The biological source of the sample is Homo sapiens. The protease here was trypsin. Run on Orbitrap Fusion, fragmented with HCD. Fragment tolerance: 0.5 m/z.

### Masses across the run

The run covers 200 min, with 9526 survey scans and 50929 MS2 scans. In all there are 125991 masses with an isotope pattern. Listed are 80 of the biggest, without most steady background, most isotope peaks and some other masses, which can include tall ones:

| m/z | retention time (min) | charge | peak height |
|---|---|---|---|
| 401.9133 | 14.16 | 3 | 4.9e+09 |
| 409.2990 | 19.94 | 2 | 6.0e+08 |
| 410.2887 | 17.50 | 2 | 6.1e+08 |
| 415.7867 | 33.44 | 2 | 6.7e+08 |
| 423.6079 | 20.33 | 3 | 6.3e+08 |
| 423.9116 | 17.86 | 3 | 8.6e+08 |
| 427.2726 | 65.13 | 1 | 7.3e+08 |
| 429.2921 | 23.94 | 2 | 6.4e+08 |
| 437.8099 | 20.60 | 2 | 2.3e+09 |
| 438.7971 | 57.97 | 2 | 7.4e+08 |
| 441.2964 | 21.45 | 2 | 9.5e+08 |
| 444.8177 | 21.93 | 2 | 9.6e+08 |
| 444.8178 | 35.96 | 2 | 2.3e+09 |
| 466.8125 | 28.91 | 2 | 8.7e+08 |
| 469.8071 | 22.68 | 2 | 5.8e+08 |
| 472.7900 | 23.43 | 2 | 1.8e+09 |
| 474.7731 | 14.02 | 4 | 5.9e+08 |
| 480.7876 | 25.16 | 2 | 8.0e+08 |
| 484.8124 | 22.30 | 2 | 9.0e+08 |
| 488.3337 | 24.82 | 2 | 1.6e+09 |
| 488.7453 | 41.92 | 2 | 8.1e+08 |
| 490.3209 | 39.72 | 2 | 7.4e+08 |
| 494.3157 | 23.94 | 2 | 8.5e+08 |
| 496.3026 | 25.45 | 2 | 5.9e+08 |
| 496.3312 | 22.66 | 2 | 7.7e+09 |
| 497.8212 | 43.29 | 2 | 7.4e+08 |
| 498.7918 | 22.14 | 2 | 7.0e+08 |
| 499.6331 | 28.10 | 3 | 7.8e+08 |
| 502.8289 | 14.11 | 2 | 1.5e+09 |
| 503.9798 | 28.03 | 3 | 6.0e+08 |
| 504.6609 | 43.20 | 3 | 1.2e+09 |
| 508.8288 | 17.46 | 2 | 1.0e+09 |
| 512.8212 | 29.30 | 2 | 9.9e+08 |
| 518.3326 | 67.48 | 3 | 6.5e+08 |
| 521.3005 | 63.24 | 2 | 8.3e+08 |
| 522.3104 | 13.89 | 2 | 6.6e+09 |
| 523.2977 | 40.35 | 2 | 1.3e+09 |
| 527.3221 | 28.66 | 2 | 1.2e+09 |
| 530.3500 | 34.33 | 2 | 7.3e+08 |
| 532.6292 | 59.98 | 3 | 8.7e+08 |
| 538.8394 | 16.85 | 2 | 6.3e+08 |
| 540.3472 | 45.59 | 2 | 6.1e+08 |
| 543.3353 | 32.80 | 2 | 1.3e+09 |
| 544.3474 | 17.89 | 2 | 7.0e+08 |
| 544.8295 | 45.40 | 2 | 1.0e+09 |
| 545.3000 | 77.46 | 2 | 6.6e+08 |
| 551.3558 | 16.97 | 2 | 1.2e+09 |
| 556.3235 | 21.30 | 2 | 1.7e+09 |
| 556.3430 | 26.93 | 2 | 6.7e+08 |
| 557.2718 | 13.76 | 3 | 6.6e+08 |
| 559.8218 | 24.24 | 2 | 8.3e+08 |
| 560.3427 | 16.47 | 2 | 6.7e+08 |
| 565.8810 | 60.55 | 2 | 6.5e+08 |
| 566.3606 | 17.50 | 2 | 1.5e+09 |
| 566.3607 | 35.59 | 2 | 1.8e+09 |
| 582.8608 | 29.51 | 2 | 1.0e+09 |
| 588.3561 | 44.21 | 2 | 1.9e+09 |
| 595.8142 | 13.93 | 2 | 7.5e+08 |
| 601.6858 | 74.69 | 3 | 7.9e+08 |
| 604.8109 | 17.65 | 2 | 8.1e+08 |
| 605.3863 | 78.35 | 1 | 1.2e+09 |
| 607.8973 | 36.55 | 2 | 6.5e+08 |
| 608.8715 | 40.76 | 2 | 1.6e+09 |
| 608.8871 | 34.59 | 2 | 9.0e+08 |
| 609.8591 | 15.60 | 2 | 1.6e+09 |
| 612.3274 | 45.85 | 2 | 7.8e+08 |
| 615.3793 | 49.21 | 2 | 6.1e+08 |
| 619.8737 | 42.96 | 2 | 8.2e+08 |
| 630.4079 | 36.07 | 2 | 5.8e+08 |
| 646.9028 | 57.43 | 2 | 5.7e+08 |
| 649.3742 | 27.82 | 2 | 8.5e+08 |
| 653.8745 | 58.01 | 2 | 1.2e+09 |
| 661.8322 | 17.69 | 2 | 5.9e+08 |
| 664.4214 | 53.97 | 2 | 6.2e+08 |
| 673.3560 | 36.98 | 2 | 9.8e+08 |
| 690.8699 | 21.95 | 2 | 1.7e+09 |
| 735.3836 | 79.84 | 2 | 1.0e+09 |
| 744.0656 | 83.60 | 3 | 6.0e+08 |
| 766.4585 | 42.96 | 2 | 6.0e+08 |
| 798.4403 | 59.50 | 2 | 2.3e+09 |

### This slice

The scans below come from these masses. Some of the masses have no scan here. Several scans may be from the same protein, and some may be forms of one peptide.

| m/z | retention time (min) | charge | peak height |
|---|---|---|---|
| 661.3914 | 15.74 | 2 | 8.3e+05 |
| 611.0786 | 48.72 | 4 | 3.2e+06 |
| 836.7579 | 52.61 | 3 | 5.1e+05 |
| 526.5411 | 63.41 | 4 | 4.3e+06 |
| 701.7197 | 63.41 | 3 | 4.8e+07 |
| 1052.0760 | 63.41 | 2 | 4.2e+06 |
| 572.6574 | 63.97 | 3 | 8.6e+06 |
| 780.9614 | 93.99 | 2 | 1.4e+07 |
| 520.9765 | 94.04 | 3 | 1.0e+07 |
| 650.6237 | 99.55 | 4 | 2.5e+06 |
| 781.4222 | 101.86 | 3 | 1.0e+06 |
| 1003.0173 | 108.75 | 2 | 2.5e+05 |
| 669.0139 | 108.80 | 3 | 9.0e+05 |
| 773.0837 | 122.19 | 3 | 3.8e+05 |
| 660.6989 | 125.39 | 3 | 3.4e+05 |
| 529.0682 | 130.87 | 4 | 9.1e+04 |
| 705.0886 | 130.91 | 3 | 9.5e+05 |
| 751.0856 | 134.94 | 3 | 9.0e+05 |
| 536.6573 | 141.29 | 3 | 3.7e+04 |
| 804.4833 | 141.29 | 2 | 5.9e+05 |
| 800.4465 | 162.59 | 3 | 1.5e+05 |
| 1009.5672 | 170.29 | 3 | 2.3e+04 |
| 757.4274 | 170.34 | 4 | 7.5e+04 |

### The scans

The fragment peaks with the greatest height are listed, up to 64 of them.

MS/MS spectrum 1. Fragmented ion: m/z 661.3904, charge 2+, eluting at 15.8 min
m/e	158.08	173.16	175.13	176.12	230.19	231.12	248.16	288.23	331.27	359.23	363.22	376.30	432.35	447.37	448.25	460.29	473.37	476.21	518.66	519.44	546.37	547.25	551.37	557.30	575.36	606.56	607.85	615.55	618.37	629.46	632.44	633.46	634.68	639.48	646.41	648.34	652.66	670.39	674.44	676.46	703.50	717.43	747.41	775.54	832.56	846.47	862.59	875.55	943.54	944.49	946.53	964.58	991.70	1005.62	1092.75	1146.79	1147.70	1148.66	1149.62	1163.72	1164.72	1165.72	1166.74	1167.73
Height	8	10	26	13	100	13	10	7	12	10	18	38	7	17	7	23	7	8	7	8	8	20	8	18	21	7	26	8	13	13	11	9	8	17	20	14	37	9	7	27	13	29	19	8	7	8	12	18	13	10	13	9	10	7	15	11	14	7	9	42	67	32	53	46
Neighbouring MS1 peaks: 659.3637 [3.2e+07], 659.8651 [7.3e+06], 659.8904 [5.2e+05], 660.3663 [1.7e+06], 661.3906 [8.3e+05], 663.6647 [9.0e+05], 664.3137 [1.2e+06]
Proposed peptide: (+229.16)-TESVTQAK(+229.16)
Conf.: 99%
Source protein: Armadillo repeat-containing X-linked protein 5 (ARMCX5, Q6P1M9)
Interpreted peaks: 376.30 -> y1 | 447.37 -> y2 | 575.36 -> y3 | 676.46 -> y4 | 775.54 -> y5 | 862.59 -> y6 | 991.70 -> y7 | 331.27 -> b1 | 460.29 -> b2 | 547.25 -> b3 | 646.41 -> b4 | 747.41 -> b5 | 875.55 -> b6 | 946.53 -> b7 | 359.23 -> y1-NH3 | 557.30 -> y3-H2O | 432.35 -> a2 | 519.44 -> a3 | 618.37 -> a4 | 652.66 -> precursor-H2O^2

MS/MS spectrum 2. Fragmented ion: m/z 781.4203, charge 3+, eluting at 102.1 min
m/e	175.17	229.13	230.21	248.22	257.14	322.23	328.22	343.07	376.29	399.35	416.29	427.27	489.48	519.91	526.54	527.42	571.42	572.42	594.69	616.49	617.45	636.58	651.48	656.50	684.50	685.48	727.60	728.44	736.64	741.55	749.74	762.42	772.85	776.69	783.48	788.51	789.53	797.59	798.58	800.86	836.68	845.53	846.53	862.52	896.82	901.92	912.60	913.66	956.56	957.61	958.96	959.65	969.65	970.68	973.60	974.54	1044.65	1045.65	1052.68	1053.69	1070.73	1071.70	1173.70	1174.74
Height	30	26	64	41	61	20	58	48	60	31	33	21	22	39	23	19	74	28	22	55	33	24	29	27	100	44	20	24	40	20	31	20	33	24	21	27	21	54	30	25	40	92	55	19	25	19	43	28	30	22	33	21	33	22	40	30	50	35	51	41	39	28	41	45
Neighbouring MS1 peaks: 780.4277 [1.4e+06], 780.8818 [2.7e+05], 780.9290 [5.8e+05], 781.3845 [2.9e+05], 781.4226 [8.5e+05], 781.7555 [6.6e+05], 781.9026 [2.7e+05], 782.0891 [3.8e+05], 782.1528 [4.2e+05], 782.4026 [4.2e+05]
Proposed peptide: (+229.16)-INNILDGTVEAQGGDSILQR
Conf.: 99%
Source protein: Protein disulfide-isomerase TMX3 (TMX3, Q96JJ7)
Interpreted peaks: 175.17 -> y1 | 416.29 -> y3 | 616.49 -> y5 | 788.51 -> y7 | 845.53 -> y8 | 973.60 -> y9 | 1044.65 -> y10 | 1173.70 -> y11 | 571.42 -> b3 | 684.50 -> b4 | 797.59 -> b5 | 912.60 -> b6 | 969.65 -> b7 | 1070.73 -> b8 | 749.74 -> b12^2 | 1052.68 -> b8-H2O | 656.50 -> a4 | 572.42 -> b3 isotope | 798.58 -> b5 isotope | 846.53 -> y8 isotope | 913.66 -> b6 isotope | 970.68 -> b7 isotope | 974.54 -> y9 isotope | 1045.65 -> y10 isotope | 1053.69 -> b8-H2O isotope | 1071.70 -> b8 isotope

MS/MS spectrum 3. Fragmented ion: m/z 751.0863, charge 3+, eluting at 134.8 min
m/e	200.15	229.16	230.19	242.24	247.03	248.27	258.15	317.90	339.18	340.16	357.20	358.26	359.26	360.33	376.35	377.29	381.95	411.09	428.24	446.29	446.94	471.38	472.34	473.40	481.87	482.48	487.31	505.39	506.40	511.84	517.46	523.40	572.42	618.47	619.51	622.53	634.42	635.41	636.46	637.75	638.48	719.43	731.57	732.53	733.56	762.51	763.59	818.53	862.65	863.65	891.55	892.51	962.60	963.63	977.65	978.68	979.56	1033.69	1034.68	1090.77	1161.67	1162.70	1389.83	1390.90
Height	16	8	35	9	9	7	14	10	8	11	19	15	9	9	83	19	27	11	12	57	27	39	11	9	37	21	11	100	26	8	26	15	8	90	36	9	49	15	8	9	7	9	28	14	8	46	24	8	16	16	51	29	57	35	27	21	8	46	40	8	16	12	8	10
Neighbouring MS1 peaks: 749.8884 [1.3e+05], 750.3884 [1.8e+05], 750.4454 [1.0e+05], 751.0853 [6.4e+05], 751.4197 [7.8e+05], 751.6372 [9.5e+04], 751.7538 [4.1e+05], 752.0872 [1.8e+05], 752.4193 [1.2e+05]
Proposed peptide: (+229.16)-QLYQEAAQLDMLLEK(+229.16)
Conf.: 99%
Source protein: Flotillin-1 (FLOT1, O75955)
Interpreted peaks: 376.35 -> y1 | 505.39 -> y2 | 618.47 -> y3 | 731.57 -> y4 | 862.65 -> y5 | 977.65 -> y6 | 1090.77 -> y7 | 471.38 -> b2 | 634.42 -> b3 | 317.90 -> b3^2 | 762.51 -> b4 | 381.95 -> b4^2 | 891.55 -> b5 | 446.29 -> b5^2 | 962.60 -> b6 | 481.87 -> b6^2 | 1033.69 -> b7 | 517.46 -> b7^2 | 1161.67 -> b8 | 1389.83 -> b10 | 487.31 -> y2-H2O | 572.42 -> b8-H2O^2 | 377.29 -> y1 isotope | 472.34 -> b2 isotope | 506.40 -> y2 isotope | 619.51 -> y3 isotope | 635.41 -> b3 isotope | 732.53 -> y4 isotope | 763.59 -> b4 isotope | 892.51 -> b5 isotope | 963.63 -> b6 isotope | 978.68 -> y6 isotope | 1162.70 -> b8 isotope

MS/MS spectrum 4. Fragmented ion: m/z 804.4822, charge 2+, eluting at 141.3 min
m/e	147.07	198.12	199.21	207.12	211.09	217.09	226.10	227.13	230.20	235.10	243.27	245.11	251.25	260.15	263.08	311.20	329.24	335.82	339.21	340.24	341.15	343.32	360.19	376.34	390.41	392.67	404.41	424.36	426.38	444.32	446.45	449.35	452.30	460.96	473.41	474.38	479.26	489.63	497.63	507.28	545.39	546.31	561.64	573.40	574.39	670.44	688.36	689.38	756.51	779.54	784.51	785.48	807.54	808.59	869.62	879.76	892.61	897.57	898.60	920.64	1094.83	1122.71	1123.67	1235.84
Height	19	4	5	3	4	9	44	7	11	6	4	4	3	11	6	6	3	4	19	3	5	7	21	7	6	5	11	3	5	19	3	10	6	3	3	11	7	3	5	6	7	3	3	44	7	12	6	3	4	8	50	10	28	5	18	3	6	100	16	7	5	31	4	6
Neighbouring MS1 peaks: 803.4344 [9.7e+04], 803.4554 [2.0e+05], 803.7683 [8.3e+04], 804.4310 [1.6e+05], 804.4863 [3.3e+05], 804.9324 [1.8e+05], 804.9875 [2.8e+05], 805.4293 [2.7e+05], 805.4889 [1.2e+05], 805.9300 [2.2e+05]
Proposed peptide: (+229.16)-ITPENLPQILLQ
Conf.: 99%
Source protein: Matrin-3 (MATR3, P43243)
Interpreted peaks: 147.07 -> y1 | 260.15 -> y2 | 343.32 -> b1 | 444.32 -> b2 | 670.44 -> b4 | 784.51 -> b5 | 897.57 -> b6 | 1122.71 -> b8 | 1235.84 -> b9 | 243.27 -> y2-NH3 | 807.54 -> y7-NH3 | 920.64 -> y8-H2O | 426.38 -> b2-H2O | 756.51 -> a5 | 869.62 -> a6 | 785.48 -> b5 isotope | 808.59 -> y7-NH3 isotope | 898.60 -> b6 isotope | 1123.67 -> b8 isotope

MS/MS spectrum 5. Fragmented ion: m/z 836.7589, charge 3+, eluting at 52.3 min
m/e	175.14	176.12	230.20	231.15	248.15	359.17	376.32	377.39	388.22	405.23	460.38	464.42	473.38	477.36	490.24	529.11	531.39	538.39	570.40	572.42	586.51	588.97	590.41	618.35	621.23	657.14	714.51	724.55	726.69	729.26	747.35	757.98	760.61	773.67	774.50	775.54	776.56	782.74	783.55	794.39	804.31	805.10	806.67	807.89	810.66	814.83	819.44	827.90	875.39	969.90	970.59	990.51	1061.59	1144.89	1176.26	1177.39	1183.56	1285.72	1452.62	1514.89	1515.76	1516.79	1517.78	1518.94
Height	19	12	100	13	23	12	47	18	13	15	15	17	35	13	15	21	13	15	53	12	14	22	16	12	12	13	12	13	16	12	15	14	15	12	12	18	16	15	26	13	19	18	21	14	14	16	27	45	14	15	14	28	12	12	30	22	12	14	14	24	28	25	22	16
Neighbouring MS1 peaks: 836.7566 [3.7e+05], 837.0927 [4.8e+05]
Proposed peptide: (+229.16)-EEEEEDAFEDEK(+229.16)PPK(+229.16)
Conf.: 99%
Source protein: DNA repair protein complementing XP-C cells (XPC, Q01831)
Interpreted peaks: 376.32 -> y1 | 473.38 -> y2 | 570.40 -> y3 | 464.42 -> y4^2 | 529.11 -> y5^2 | 586.51 -> y6^2 | 724.55 -> y8^2 | 359.17 -> b1 | 875.39 -> b5 | 990.51 -> b6 | 1061.59 -> b7 | 531.39 -> b7^2 | 1452.62 -> b10 | 726.69 -> b10^2 | 969.90 -> b12^2 | 460.38 -> a2

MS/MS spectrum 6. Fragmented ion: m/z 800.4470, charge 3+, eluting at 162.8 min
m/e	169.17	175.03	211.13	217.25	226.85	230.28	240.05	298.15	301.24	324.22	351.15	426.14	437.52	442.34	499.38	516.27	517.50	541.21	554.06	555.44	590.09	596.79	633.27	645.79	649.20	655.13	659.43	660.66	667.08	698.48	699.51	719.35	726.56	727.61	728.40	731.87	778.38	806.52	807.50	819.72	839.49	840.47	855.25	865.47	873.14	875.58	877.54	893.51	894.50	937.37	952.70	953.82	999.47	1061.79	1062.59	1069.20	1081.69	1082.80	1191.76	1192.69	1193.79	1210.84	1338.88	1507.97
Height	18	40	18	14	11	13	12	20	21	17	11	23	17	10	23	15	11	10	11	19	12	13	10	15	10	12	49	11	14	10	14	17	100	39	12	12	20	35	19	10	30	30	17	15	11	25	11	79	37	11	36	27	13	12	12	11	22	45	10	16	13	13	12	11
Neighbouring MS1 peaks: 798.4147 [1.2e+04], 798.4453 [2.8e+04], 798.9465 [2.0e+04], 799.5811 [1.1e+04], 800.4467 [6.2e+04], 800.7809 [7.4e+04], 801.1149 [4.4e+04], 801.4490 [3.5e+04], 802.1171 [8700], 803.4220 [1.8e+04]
Proposed peptide: (+229.16)-VLGC(+57.02)FSPAEQELLPLLLDR
Conf.: 99%
Source protein: Peptidyl-tRNA hydrolase (PTRH1, Q86Y79)
Interpreted peaks: 175.03 -> y1 | 516.27 -> y4 | 726.56 -> y6 | 839.49 -> y7 | 952.70 -> y8 | 1081.69 -> y9 | 1338.88 -> y11 | 442.34 -> b2 | 499.38 -> b3 | 659.43 -> b4 | 806.52 -> b5 | 893.51 -> b6 | 1191.76 -> y10-H2O | 1192.69 -> y10-NH3 | 875.58 -> b6-H2O | 301.24 -> a1 | 865.47 -> a6 | 727.61 -> y6 isotope | 807.50 -> b5 isotope | 894.50 -> b6 isotope | 953.82 -> y8 isotope | 1193.79 -> y10-NH3 isotope

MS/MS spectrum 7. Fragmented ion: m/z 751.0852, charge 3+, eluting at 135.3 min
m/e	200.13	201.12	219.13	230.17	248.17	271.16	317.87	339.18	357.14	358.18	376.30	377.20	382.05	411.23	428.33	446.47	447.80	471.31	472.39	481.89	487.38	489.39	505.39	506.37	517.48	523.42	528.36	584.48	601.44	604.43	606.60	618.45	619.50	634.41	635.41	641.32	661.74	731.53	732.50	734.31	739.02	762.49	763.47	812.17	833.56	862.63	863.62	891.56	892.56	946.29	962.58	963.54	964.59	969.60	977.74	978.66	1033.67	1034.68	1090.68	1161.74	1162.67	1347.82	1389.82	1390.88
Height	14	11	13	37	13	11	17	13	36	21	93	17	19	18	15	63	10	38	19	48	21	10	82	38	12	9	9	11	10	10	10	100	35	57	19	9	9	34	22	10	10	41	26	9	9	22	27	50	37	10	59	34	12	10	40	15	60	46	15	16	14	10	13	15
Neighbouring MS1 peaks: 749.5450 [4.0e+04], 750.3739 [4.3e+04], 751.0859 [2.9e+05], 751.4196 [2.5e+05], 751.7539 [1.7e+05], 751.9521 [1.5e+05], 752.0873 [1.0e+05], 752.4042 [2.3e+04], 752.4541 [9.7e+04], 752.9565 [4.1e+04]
Same precursor as scan 3. Recurring here: scan 3's b10, y1, y2, y3, y4, y5, y6 and y7.
Proposed peptide: (+229.16)-QLYQEAAQLDMLLEK(+229.16)
Conf.: 99%
Source protein: Flotillin-1 (FLOT1, O75955)
Interpreted peaks: 376.30 -> y1 | 505.39 -> y2 | 618.45 -> y3 | 731.53 -> y4 | 862.63 -> y5 | 977.74 -> y6 | 489.39 -> y6^2 | 1090.68 -> y7 | 471.31 -> b2 | 634.41 -> b3 | 317.87 -> b3^2 | 762.49 -> b4 | 891.56 -> b5 | 446.47 -> b5^2 | 962.58 -> b6 | 1033.67 -> b7 | 517.48 -> b7^2 | 1161.74 -> b8 | 1389.82 -> b10 | 487.38 -> y2-H2O | 377.20 -> y1 isotope | 506.37 -> y2 isotope | 619.50 -> y3 isotope | 635.41 -> b3 isotope | 763.47 -> b4 isotope | 892.56 -> b5 isotope | 963.54 -> b6 isotope | 978.66 -> y6 isotope | 1034.68 -> b7 isotope | 1162.67 -> b8 isotope

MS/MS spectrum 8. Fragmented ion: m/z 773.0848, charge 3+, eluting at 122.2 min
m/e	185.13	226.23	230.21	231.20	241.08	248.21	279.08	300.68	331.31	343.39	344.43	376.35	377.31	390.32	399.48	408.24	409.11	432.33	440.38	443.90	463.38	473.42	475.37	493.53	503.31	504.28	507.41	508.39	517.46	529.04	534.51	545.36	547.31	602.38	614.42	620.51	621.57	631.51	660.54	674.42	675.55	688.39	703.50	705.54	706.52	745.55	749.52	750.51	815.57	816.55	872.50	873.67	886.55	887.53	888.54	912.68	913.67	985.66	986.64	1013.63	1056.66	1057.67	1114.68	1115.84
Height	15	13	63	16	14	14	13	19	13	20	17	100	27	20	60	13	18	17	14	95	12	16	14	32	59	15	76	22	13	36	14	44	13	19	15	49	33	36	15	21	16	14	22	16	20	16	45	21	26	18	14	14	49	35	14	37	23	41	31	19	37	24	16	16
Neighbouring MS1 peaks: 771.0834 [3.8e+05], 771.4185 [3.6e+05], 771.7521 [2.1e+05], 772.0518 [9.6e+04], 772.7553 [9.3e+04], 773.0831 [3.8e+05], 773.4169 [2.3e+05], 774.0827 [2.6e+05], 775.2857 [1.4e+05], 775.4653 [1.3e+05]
Proposed peptide: (+229.16)-C(+57.02)IPSQAVAFTTYELMK(+229.16)
Conf.: 99%
Source protein: Solute carrier family 25 member 16 (SLC25A16, P16260)
Interpreted peaks: 376.35 -> y1 | 507.41 -> y2 | 620.51 -> y3 | 749.52 -> y4 | 912.68 -> y5 | 1013.63 -> y6 | 1114.68 -> y7 | 631.51 -> y8^2 | 390.32 -> b1 | 503.31 -> b2 | 815.57 -> b5 | 886.55 -> b6 | 985.66 -> b7 | 1056.66 -> b8 | 529.04 -> b8^2 | 703.50 -> b11^2 | 475.37 -> a2 | 602.38 -> b9^2 or y3-H2O | 377.31 -> y1 isotope | 504.28 -> b2 isotope | 508.39 -> y2 isotope | 750.51 -> y4 isotope | 887.53 -> b6 isotope | 913.67 -> y5 isotope | 986.64 -> b7 isotope | 1057.67 -> b8 isotope

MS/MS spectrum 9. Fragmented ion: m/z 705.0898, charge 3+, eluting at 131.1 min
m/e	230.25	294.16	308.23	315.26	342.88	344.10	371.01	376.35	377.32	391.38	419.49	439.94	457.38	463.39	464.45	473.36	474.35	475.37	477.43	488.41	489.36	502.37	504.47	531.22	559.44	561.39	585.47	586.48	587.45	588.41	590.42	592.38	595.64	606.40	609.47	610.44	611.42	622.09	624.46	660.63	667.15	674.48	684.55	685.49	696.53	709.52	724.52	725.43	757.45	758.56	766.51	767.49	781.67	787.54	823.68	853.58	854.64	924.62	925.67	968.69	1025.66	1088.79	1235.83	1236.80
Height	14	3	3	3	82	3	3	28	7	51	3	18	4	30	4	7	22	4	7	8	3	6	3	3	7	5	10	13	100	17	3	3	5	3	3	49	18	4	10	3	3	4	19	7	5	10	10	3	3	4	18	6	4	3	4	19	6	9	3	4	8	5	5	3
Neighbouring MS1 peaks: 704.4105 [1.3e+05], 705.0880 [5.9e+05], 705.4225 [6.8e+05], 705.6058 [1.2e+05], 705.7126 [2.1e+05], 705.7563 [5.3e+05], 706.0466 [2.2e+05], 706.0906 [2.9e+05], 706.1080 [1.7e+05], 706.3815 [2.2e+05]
Proposed peptide: (+229.16)-LMLPPPPLTASGVFSK(+229.16)
Conf.: 99%
Source protein: DNA ligase 1 (LIG1, P18858)
Interpreted peaks: 376.35 -> y1 | 463.39 -> y2 | 610.44 -> y3 | 709.52 -> y4 | 766.51 -> y5 | 853.58 -> y6 | 924.62 -> y7 | 1025.66 -> y8 | 1235.83 -> y10 | 667.15 -> y11^2 | 474.35 -> b2 | 587.45 -> b3 | 684.55 -> b4 | 342.88 -> b4^2 | 781.67 -> b5 | 391.38 -> b5^2 | 439.94 -> b6^2 | 1088.79 -> b8 | 595.64 -> b9^2 | 674.48 -> b11^2 | 586.48 -> b9-H2O^2 | 315.26 -> a1 | 559.44 -> a3 | 377.32 -> y1 isotope | 464.45 -> y2 isotope | 475.37 -> b2 isotope | 588.41 -> b3 isotope | 611.42 -> y3 isotope | 685.49 -> b4 isotope | 767.49 -> y5 isotope | 854.64 -> y6 isotope | 925.67 -> y7 isotope | 1236.80 -> y10 isotope

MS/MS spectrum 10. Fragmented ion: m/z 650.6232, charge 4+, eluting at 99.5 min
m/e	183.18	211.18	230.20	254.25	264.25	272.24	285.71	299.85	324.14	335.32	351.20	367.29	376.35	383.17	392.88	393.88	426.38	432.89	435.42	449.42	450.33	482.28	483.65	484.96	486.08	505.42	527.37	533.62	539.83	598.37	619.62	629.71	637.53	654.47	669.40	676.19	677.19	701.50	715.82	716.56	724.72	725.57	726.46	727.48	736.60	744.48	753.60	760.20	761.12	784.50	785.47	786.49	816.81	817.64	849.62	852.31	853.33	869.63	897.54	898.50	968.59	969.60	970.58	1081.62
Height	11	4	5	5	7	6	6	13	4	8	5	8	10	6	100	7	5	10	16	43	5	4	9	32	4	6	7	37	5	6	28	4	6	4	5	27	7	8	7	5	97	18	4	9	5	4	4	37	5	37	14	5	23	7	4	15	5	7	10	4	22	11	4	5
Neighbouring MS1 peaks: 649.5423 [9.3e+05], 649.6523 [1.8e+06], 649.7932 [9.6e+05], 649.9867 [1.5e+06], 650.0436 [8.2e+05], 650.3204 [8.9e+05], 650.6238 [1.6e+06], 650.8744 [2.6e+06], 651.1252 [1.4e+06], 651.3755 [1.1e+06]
Proposed peptide: (+229.16)-HC(+57.02)AADLALAPLGDAQLVLLRPR
Conf.: 99%
Source protein: Peptidyl-tRNA hydrolase (PTRH1, Q86Y79)
Interpreted peaks: 272.24 -> y2 | 654.47 -> y5 | 753.60 -> y6 | 533.62 -> y9^2 | 619.62 -> y11^2 | 676.19 -> y12^2 | 724.72 -> y13^2 | 483.65 -> y13^3 | 760.20 -> y14^2 | 816.81 -> y15^2 | 852.31 -> y16^2 | 367.29 -> b1 | 527.37 -> b2 | 264.25 -> b2^2 | 598.37 -> b3 | 299.85 -> b3^2 | 669.40 -> b4 | 335.32 -> b4^2 | 784.50 -> b5 | 392.88 -> b5^2 | 897.54 -> b6 | 449.42 -> b6^2 | 968.59 -> b7 | 484.96 -> b7^2 | 1081.62 -> b8 | 254.25 -> y2-H2O | 637.53 -> y5-NH3 | 736.60 -> y6-NH3 | 849.62 -> y7-NH3 | 701.50 -> b12-H2O^2 | 785.47 -> b5 isotope | 898.50 -> b6 isotope | 969.60 -> b7 isotope

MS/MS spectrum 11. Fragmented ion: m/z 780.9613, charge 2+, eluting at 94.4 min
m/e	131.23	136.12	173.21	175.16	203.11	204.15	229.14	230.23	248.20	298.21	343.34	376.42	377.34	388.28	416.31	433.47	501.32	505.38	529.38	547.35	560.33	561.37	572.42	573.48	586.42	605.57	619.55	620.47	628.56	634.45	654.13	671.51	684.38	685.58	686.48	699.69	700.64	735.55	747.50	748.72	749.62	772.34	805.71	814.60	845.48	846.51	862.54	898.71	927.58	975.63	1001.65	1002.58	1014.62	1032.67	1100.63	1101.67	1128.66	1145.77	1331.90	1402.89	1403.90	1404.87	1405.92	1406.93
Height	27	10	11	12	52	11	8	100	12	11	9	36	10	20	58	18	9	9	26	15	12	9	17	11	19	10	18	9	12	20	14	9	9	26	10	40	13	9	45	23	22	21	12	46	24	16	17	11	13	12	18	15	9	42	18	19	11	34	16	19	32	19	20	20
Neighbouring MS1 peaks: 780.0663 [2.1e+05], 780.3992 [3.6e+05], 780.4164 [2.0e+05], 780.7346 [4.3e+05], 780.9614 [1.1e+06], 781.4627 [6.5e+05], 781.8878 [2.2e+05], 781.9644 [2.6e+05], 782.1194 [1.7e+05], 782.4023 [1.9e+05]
Proposed peptide: (+229.16)-WIGLDLSNGK(+229.16)
Conf.: 99%
Source protein: T-complex protein 1 subunit alpha (TCP1, P17987)
Interpreted peaks: 376.42 -> y1 | 433.47 -> y2 | 547.35 -> y3 | 634.45 -> y4 | 747.50 -> y5 | 862.54 -> y6 | 975.63 -> y7 | 1032.67 -> y8 | 1145.77 -> y9 | 416.31 -> b1 | 529.38 -> b2 | 586.42 -> b3 | 699.69 -> b4 | 814.60 -> b5 | 927.58 -> b6 | 1014.62 -> b7 | 1128.66 -> b8 | 845.48 -> y6-NH3 | 388.28 -> a1 | 501.32 -> a2 | 671.51 -> a4 | 377.34 -> y1 isotope | 700.64 -> b4 isotope | 846.51 -> y6-NH3 isotope

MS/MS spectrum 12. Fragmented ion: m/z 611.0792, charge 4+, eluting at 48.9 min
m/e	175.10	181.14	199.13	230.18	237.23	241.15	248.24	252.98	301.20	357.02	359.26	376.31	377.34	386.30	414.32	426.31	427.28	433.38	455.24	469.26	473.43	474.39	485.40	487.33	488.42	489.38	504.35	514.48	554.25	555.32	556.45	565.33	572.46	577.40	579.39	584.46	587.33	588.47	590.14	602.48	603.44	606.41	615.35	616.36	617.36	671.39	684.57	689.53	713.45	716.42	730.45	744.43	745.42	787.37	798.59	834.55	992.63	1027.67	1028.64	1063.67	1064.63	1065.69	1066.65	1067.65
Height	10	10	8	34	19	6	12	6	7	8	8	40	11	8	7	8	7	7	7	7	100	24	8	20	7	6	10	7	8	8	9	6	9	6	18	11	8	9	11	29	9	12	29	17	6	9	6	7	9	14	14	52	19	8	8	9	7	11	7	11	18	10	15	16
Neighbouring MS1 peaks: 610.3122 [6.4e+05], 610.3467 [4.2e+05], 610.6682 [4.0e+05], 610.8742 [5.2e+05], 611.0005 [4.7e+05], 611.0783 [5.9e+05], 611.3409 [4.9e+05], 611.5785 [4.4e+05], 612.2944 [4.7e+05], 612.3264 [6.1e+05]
Proposed peptide: (+229.16)-EQQEPSSGGSVVPTVQEPK(+229.16)
Conf.: 99%
Source protein: Protein disulfide-isomerase TMX3 (TMX3, Q96JJ7)
Interpreted peaks: 376.31 -> y1 | 473.43 -> y2 | 237.23 -> y2^2 | 602.48 -> y3 | 730.45 -> y4 | 1027.67 -> y7 | 514.48 -> y7^2 | 487.33 -> b2 | 615.35 -> b3 | 744.43 -> b4 | 565.33 -> b9^2 | 584.46 -> y3-H2O | 713.45 -> y4-NH3 | 469.26 -> b2-H2O | 556.45 -> b9-H2O^2 | 587.33 -> a3 | 716.42 -> a4 | 377.34 -> y1 isotope | 474.39 -> y2 isotope | 488.42 -> b2 isotope | 603.44 -> y3 isotope | 745.42 -> b4 isotope | 1028.64 -> y7 isotope

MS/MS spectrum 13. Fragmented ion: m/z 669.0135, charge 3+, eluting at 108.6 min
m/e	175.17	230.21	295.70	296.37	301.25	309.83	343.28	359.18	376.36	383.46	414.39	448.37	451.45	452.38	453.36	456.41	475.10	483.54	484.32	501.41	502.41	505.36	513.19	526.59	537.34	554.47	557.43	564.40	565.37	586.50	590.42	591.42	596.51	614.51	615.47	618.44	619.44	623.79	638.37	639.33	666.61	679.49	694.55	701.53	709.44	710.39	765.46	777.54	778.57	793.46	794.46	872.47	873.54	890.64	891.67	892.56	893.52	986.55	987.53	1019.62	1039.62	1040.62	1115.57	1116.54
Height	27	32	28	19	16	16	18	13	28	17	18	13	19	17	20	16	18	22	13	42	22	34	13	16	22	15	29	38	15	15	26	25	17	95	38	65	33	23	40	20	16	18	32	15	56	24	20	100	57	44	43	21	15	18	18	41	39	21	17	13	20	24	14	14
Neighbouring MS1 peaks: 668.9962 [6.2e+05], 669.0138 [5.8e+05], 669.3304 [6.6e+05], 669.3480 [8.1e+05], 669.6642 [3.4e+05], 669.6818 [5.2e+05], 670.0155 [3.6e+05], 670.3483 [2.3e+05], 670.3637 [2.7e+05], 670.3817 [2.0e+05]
Proposed peptide: (+229.16)-ALSIYLENYATSMGSR
Conf.: 99%
Source protein: T-complex protein 1 subunit alpha (TCP1, P17987)
Interpreted peaks: 175.17 -> y1 | 537.34 -> y5 | 638.37 -> y6 | 709.44 -> y7 | 872.47 -> y8 | 986.55 -> y9 | 1115.57 -> y10 | 301.25 -> b1 | 414.39 -> b2 | 501.41 -> b3 | 614.51 -> b4 | 777.54 -> b5 | 890.64 -> b6 | 1019.62 -> b7 | 596.51 -> b4-H2O | 586.50 -> a4 | 615.47 -> b4 isotope | 639.33 -> y6 isotope | 710.39 -> y7 isotope | 873.54 -> y8 isotope

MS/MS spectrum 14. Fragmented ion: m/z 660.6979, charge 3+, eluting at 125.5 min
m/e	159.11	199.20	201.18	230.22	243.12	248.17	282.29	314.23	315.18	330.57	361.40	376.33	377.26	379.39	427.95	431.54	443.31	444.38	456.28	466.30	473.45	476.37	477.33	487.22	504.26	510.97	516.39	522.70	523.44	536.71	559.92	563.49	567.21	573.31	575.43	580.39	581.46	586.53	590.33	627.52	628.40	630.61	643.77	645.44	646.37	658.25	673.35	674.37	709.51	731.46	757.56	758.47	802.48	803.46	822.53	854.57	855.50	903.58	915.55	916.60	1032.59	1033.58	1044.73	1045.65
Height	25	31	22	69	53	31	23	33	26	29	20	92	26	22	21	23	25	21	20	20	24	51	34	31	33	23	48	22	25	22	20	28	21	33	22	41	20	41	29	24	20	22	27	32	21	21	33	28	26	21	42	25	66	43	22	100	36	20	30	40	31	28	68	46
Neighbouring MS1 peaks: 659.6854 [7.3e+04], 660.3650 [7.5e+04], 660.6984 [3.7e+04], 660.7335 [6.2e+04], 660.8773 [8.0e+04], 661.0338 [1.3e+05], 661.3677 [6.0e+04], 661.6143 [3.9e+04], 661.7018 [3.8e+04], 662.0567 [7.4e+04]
Proposed peptide: (+42.01)-AEAEGSSLLLLPPPPPPPR
Conf.: 98%
Source protein: Transmembrane protein 222 (TMEM222, Q9H0R3)
Interpreted peaks: 466.30 -> y4 | 563.49 -> y5 | 282.29 -> y5^2 | 757.56 -> y7 | 379.39 -> y7^2 | 854.57 -> y8 | 427.95 -> y8^2 | 243.12 -> b2 | 314.23 -> b3 | 443.31 -> b4 | 709.51 -> b14^2 | 903.58 -> b18^2 | 758.47 -> y7 isotope | 855.50 -> y8 isotope

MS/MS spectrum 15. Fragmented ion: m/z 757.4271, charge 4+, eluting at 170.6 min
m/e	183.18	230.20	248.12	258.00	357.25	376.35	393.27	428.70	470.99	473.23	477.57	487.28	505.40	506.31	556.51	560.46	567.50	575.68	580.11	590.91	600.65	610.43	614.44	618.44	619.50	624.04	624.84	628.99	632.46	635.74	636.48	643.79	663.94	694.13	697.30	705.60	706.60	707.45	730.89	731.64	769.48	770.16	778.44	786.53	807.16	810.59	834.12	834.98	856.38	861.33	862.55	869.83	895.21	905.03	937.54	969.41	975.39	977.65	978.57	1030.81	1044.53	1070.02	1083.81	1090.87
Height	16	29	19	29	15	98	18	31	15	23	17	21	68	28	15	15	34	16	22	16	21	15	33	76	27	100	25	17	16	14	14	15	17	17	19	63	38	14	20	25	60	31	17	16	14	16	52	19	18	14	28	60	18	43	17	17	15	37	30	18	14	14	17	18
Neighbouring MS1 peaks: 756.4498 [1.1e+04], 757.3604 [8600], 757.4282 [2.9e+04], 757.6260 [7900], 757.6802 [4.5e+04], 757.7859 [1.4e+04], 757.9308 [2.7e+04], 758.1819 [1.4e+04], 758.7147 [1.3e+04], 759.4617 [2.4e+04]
Relative to scan 3, this peptide measures about 775.44 Da heavier. The peaks in common include that scan's y1, y2, y3, y4, y5 and y6. Moved by the same mass, divided by the ion's charge: that scan's b3^2 to 705.60 (b8^2 here), b5^2 to 834.12 (b10^2 here), b6^2 to 869.83 (b11^2 here), b7^2 to 905.03 (b12^2 here).
Proposed peptide: (+229.16)-K(+229.16)AEAFQLYQEAAQLDMLLEK(+229.16)
Conf.: 99%
Source protein: Flotillin-1 (FLOT1, O75955)
Interpreted peaks: 376.35 -> y1 | 505.40 -> y2 | 618.44 -> y3 | 731.64 -> y4 | 862.55 -> y5 | 977.65 -> y6 | 567.50 -> b6^2 | 624.04 -> b7^2 | 705.60 -> b8^2 | 834.12 -> b10^2 | 869.83 -> b11^2 | 905.03 -> b12^2 | 969.41 -> b13^2 | 769.48 -> b9^2 or b3-H2O | 506.31 -> y2 isotope | 619.50 -> y3 isotope

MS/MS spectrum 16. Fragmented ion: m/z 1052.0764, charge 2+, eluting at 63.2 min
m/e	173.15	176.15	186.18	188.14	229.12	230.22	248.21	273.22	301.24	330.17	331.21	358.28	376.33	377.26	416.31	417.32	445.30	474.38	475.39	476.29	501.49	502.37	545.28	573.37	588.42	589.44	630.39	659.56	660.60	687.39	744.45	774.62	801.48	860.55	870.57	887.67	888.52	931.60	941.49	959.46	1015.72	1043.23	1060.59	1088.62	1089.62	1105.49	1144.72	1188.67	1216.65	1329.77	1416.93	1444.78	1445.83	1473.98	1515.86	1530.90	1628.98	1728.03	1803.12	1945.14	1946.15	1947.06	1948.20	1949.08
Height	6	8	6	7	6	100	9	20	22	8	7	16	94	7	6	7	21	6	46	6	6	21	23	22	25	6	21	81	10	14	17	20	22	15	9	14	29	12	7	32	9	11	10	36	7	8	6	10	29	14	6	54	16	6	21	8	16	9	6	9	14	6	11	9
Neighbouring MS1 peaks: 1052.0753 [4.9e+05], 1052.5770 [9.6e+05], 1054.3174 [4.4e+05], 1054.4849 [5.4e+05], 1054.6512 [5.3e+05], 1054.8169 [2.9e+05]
Proposed peptide: (+229.16)-AGSGAGGGGSAEQLDALVK(+229.16)
Conf.: 99%
Source protein: Glutaredoxin-related protein 5, mitochondrial (GLRX5, Q86SX6)
Interpreted peaks: 376.33 -> y1 | 475.39 -> y2 | 588.42 -> y3 | 659.56 -> y4 | 774.62 -> y5 | 887.67 -> y6 | 1015.72 -> y7 | 1144.72 -> y8 | 1416.93 -> y12 | 1473.98 -> y13 | 1530.90 -> y14 | 1803.12 -> y18 | 301.24 -> b1 | 358.28 -> b2 | 445.30 -> b3 | 502.37 -> b4 | 573.37 -> b5 | 630.39 -> b6 | 687.39 -> b7 | 744.45 -> b8 | 801.48 -> b9 | 888.52 -> b10 | 959.46 -> b11 | 1088.62 -> b12 | 1216.65 -> b13 | 1329.77 -> b14 | 1444.78 -> b15 | 1515.86 -> b16 | 1628.98 -> b17 | 1728.03 -> b18 | 941.49 -> b11-H2O | 273.22 -> a1 | 330.17 -> a2 | 417.32 -> a3 | 474.38 -> a4 | 860.55 -> a10 | 1060.59 -> a12 | 1188.67 -> a13 | 870.57 -> y6-NH3 or b10-H2O | 1043.23 -> precursor-H2O^2 | 377.26 -> y1 isotope | 476.29 -> y2 isotope | 589.44 -> y3 isotope | 660.60 -> y4 isotope | 1089.62 -> b12 isotope | 1445.83 -> b15 isotope

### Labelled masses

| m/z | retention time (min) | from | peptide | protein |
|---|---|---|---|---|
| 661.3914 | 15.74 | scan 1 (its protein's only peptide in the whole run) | (+229.16)-TESVTQAK(+229.16) | ARMCX5 (rests on one peptide) |
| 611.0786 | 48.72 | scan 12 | (+229.16)-EQQEPSSGGSVVPTVQEPK(+229.16) | TMX3 |
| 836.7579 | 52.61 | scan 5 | (+229.16)-EEEEEDAFEDEK(+229.16)PPK(+229.16) | XPC |
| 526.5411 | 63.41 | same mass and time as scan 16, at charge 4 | (+229.16)-AGSGAGGGGSAEQLDALVK(+229.16) | GLRX5 |
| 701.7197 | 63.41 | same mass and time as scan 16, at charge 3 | (+229.16)-AGSGAGGGGSAEQLDALVK(+229.16) | GLRX5 |
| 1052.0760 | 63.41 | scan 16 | (+229.16)-AGSGAGGGGSAEQLDALVK(+229.16) | GLRX5 |
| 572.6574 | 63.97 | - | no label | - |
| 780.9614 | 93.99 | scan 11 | (+229.16)-WIGLDLSNGK(+229.16) | TCP1 |
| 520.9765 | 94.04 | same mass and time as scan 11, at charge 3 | (+229.16)-WIGLDLSNGK(+229.16) | TCP1 |
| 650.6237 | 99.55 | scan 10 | (+229.16)-HC(+57.02)AADLALAPLGDAQLVLLRPR | PTRH1 |
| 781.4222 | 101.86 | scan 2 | (+229.16)-INNILDGTVEAQGGDSILQR | TMX3 |
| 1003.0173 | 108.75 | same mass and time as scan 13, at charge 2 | (+229.16)-ALSIYLENYATSMGSR | TCP1 |
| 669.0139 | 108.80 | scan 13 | (+229.16)-ALSIYLENYATSMGSR | TCP1 |
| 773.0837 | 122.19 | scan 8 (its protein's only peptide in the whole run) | (+229.16)-C(+57.02)IPSQAVAFTTYELMK(+229.16) | SLC25A16 (rests on one peptide) |
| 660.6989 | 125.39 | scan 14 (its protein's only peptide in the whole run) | (+42.01)-AEAEGSSLLLLPPPPPPPR | TMEM222 (rests on one peptide) |
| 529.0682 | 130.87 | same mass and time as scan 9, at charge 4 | (+229.16)-LMLPPPPLTASGVFSK(+229.16) | LIG1 |
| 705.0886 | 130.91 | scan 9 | (+229.16)-LMLPPPPLTASGVFSK(+229.16) | LIG1 |
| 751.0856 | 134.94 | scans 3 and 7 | (+229.16)-QLYQEAAQLDMLLEK(+229.16) | FLOT1 |
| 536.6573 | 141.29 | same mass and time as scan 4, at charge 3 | (+229.16)-ITPENLPQILLQ | MATR3 |
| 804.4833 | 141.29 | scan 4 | (+229.16)-ITPENLPQILLQ | MATR3 |
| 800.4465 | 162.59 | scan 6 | (+229.16)-VLGC(+57.02)FSPAEQELLPLLLDR | PTRH1 |
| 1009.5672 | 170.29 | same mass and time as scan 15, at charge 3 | (+229.16)-K(+229.16)AEAFQLYQEAAQLDMLLEK(+229.16) | FLOT1 |
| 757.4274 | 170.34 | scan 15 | (+229.16)-K(+229.16)AEAFQLYQEAAQLDMLLEK(+229.16) | FLOT1 |

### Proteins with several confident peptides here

- Scans 2 and 12: 2 peptides of Protein disulfide-isomerase TMX3 (TMX3, Q96JJ7). These scans cover residues 336-355 and 428-446 of its 454 residues.
- Scans 3, 7 and 15: 2 peptides of Flotillin-1 (FLOT1, O75955). These scans cover residues 341-360 of its 427 residues.
- Scans 6 and 10: 2 peptides of Peptidyl-tRNA hydrolase (PTRH1, Q86Y79). These scans cover residues 71-92 and 176-194 of its 214 residues.
- Scans 11 and 13: 2 peptides of T-complex protein 1 subunit alpha (TCP1, P17987). These scans cover residues 418-433 and 485-494 of its 556 residues.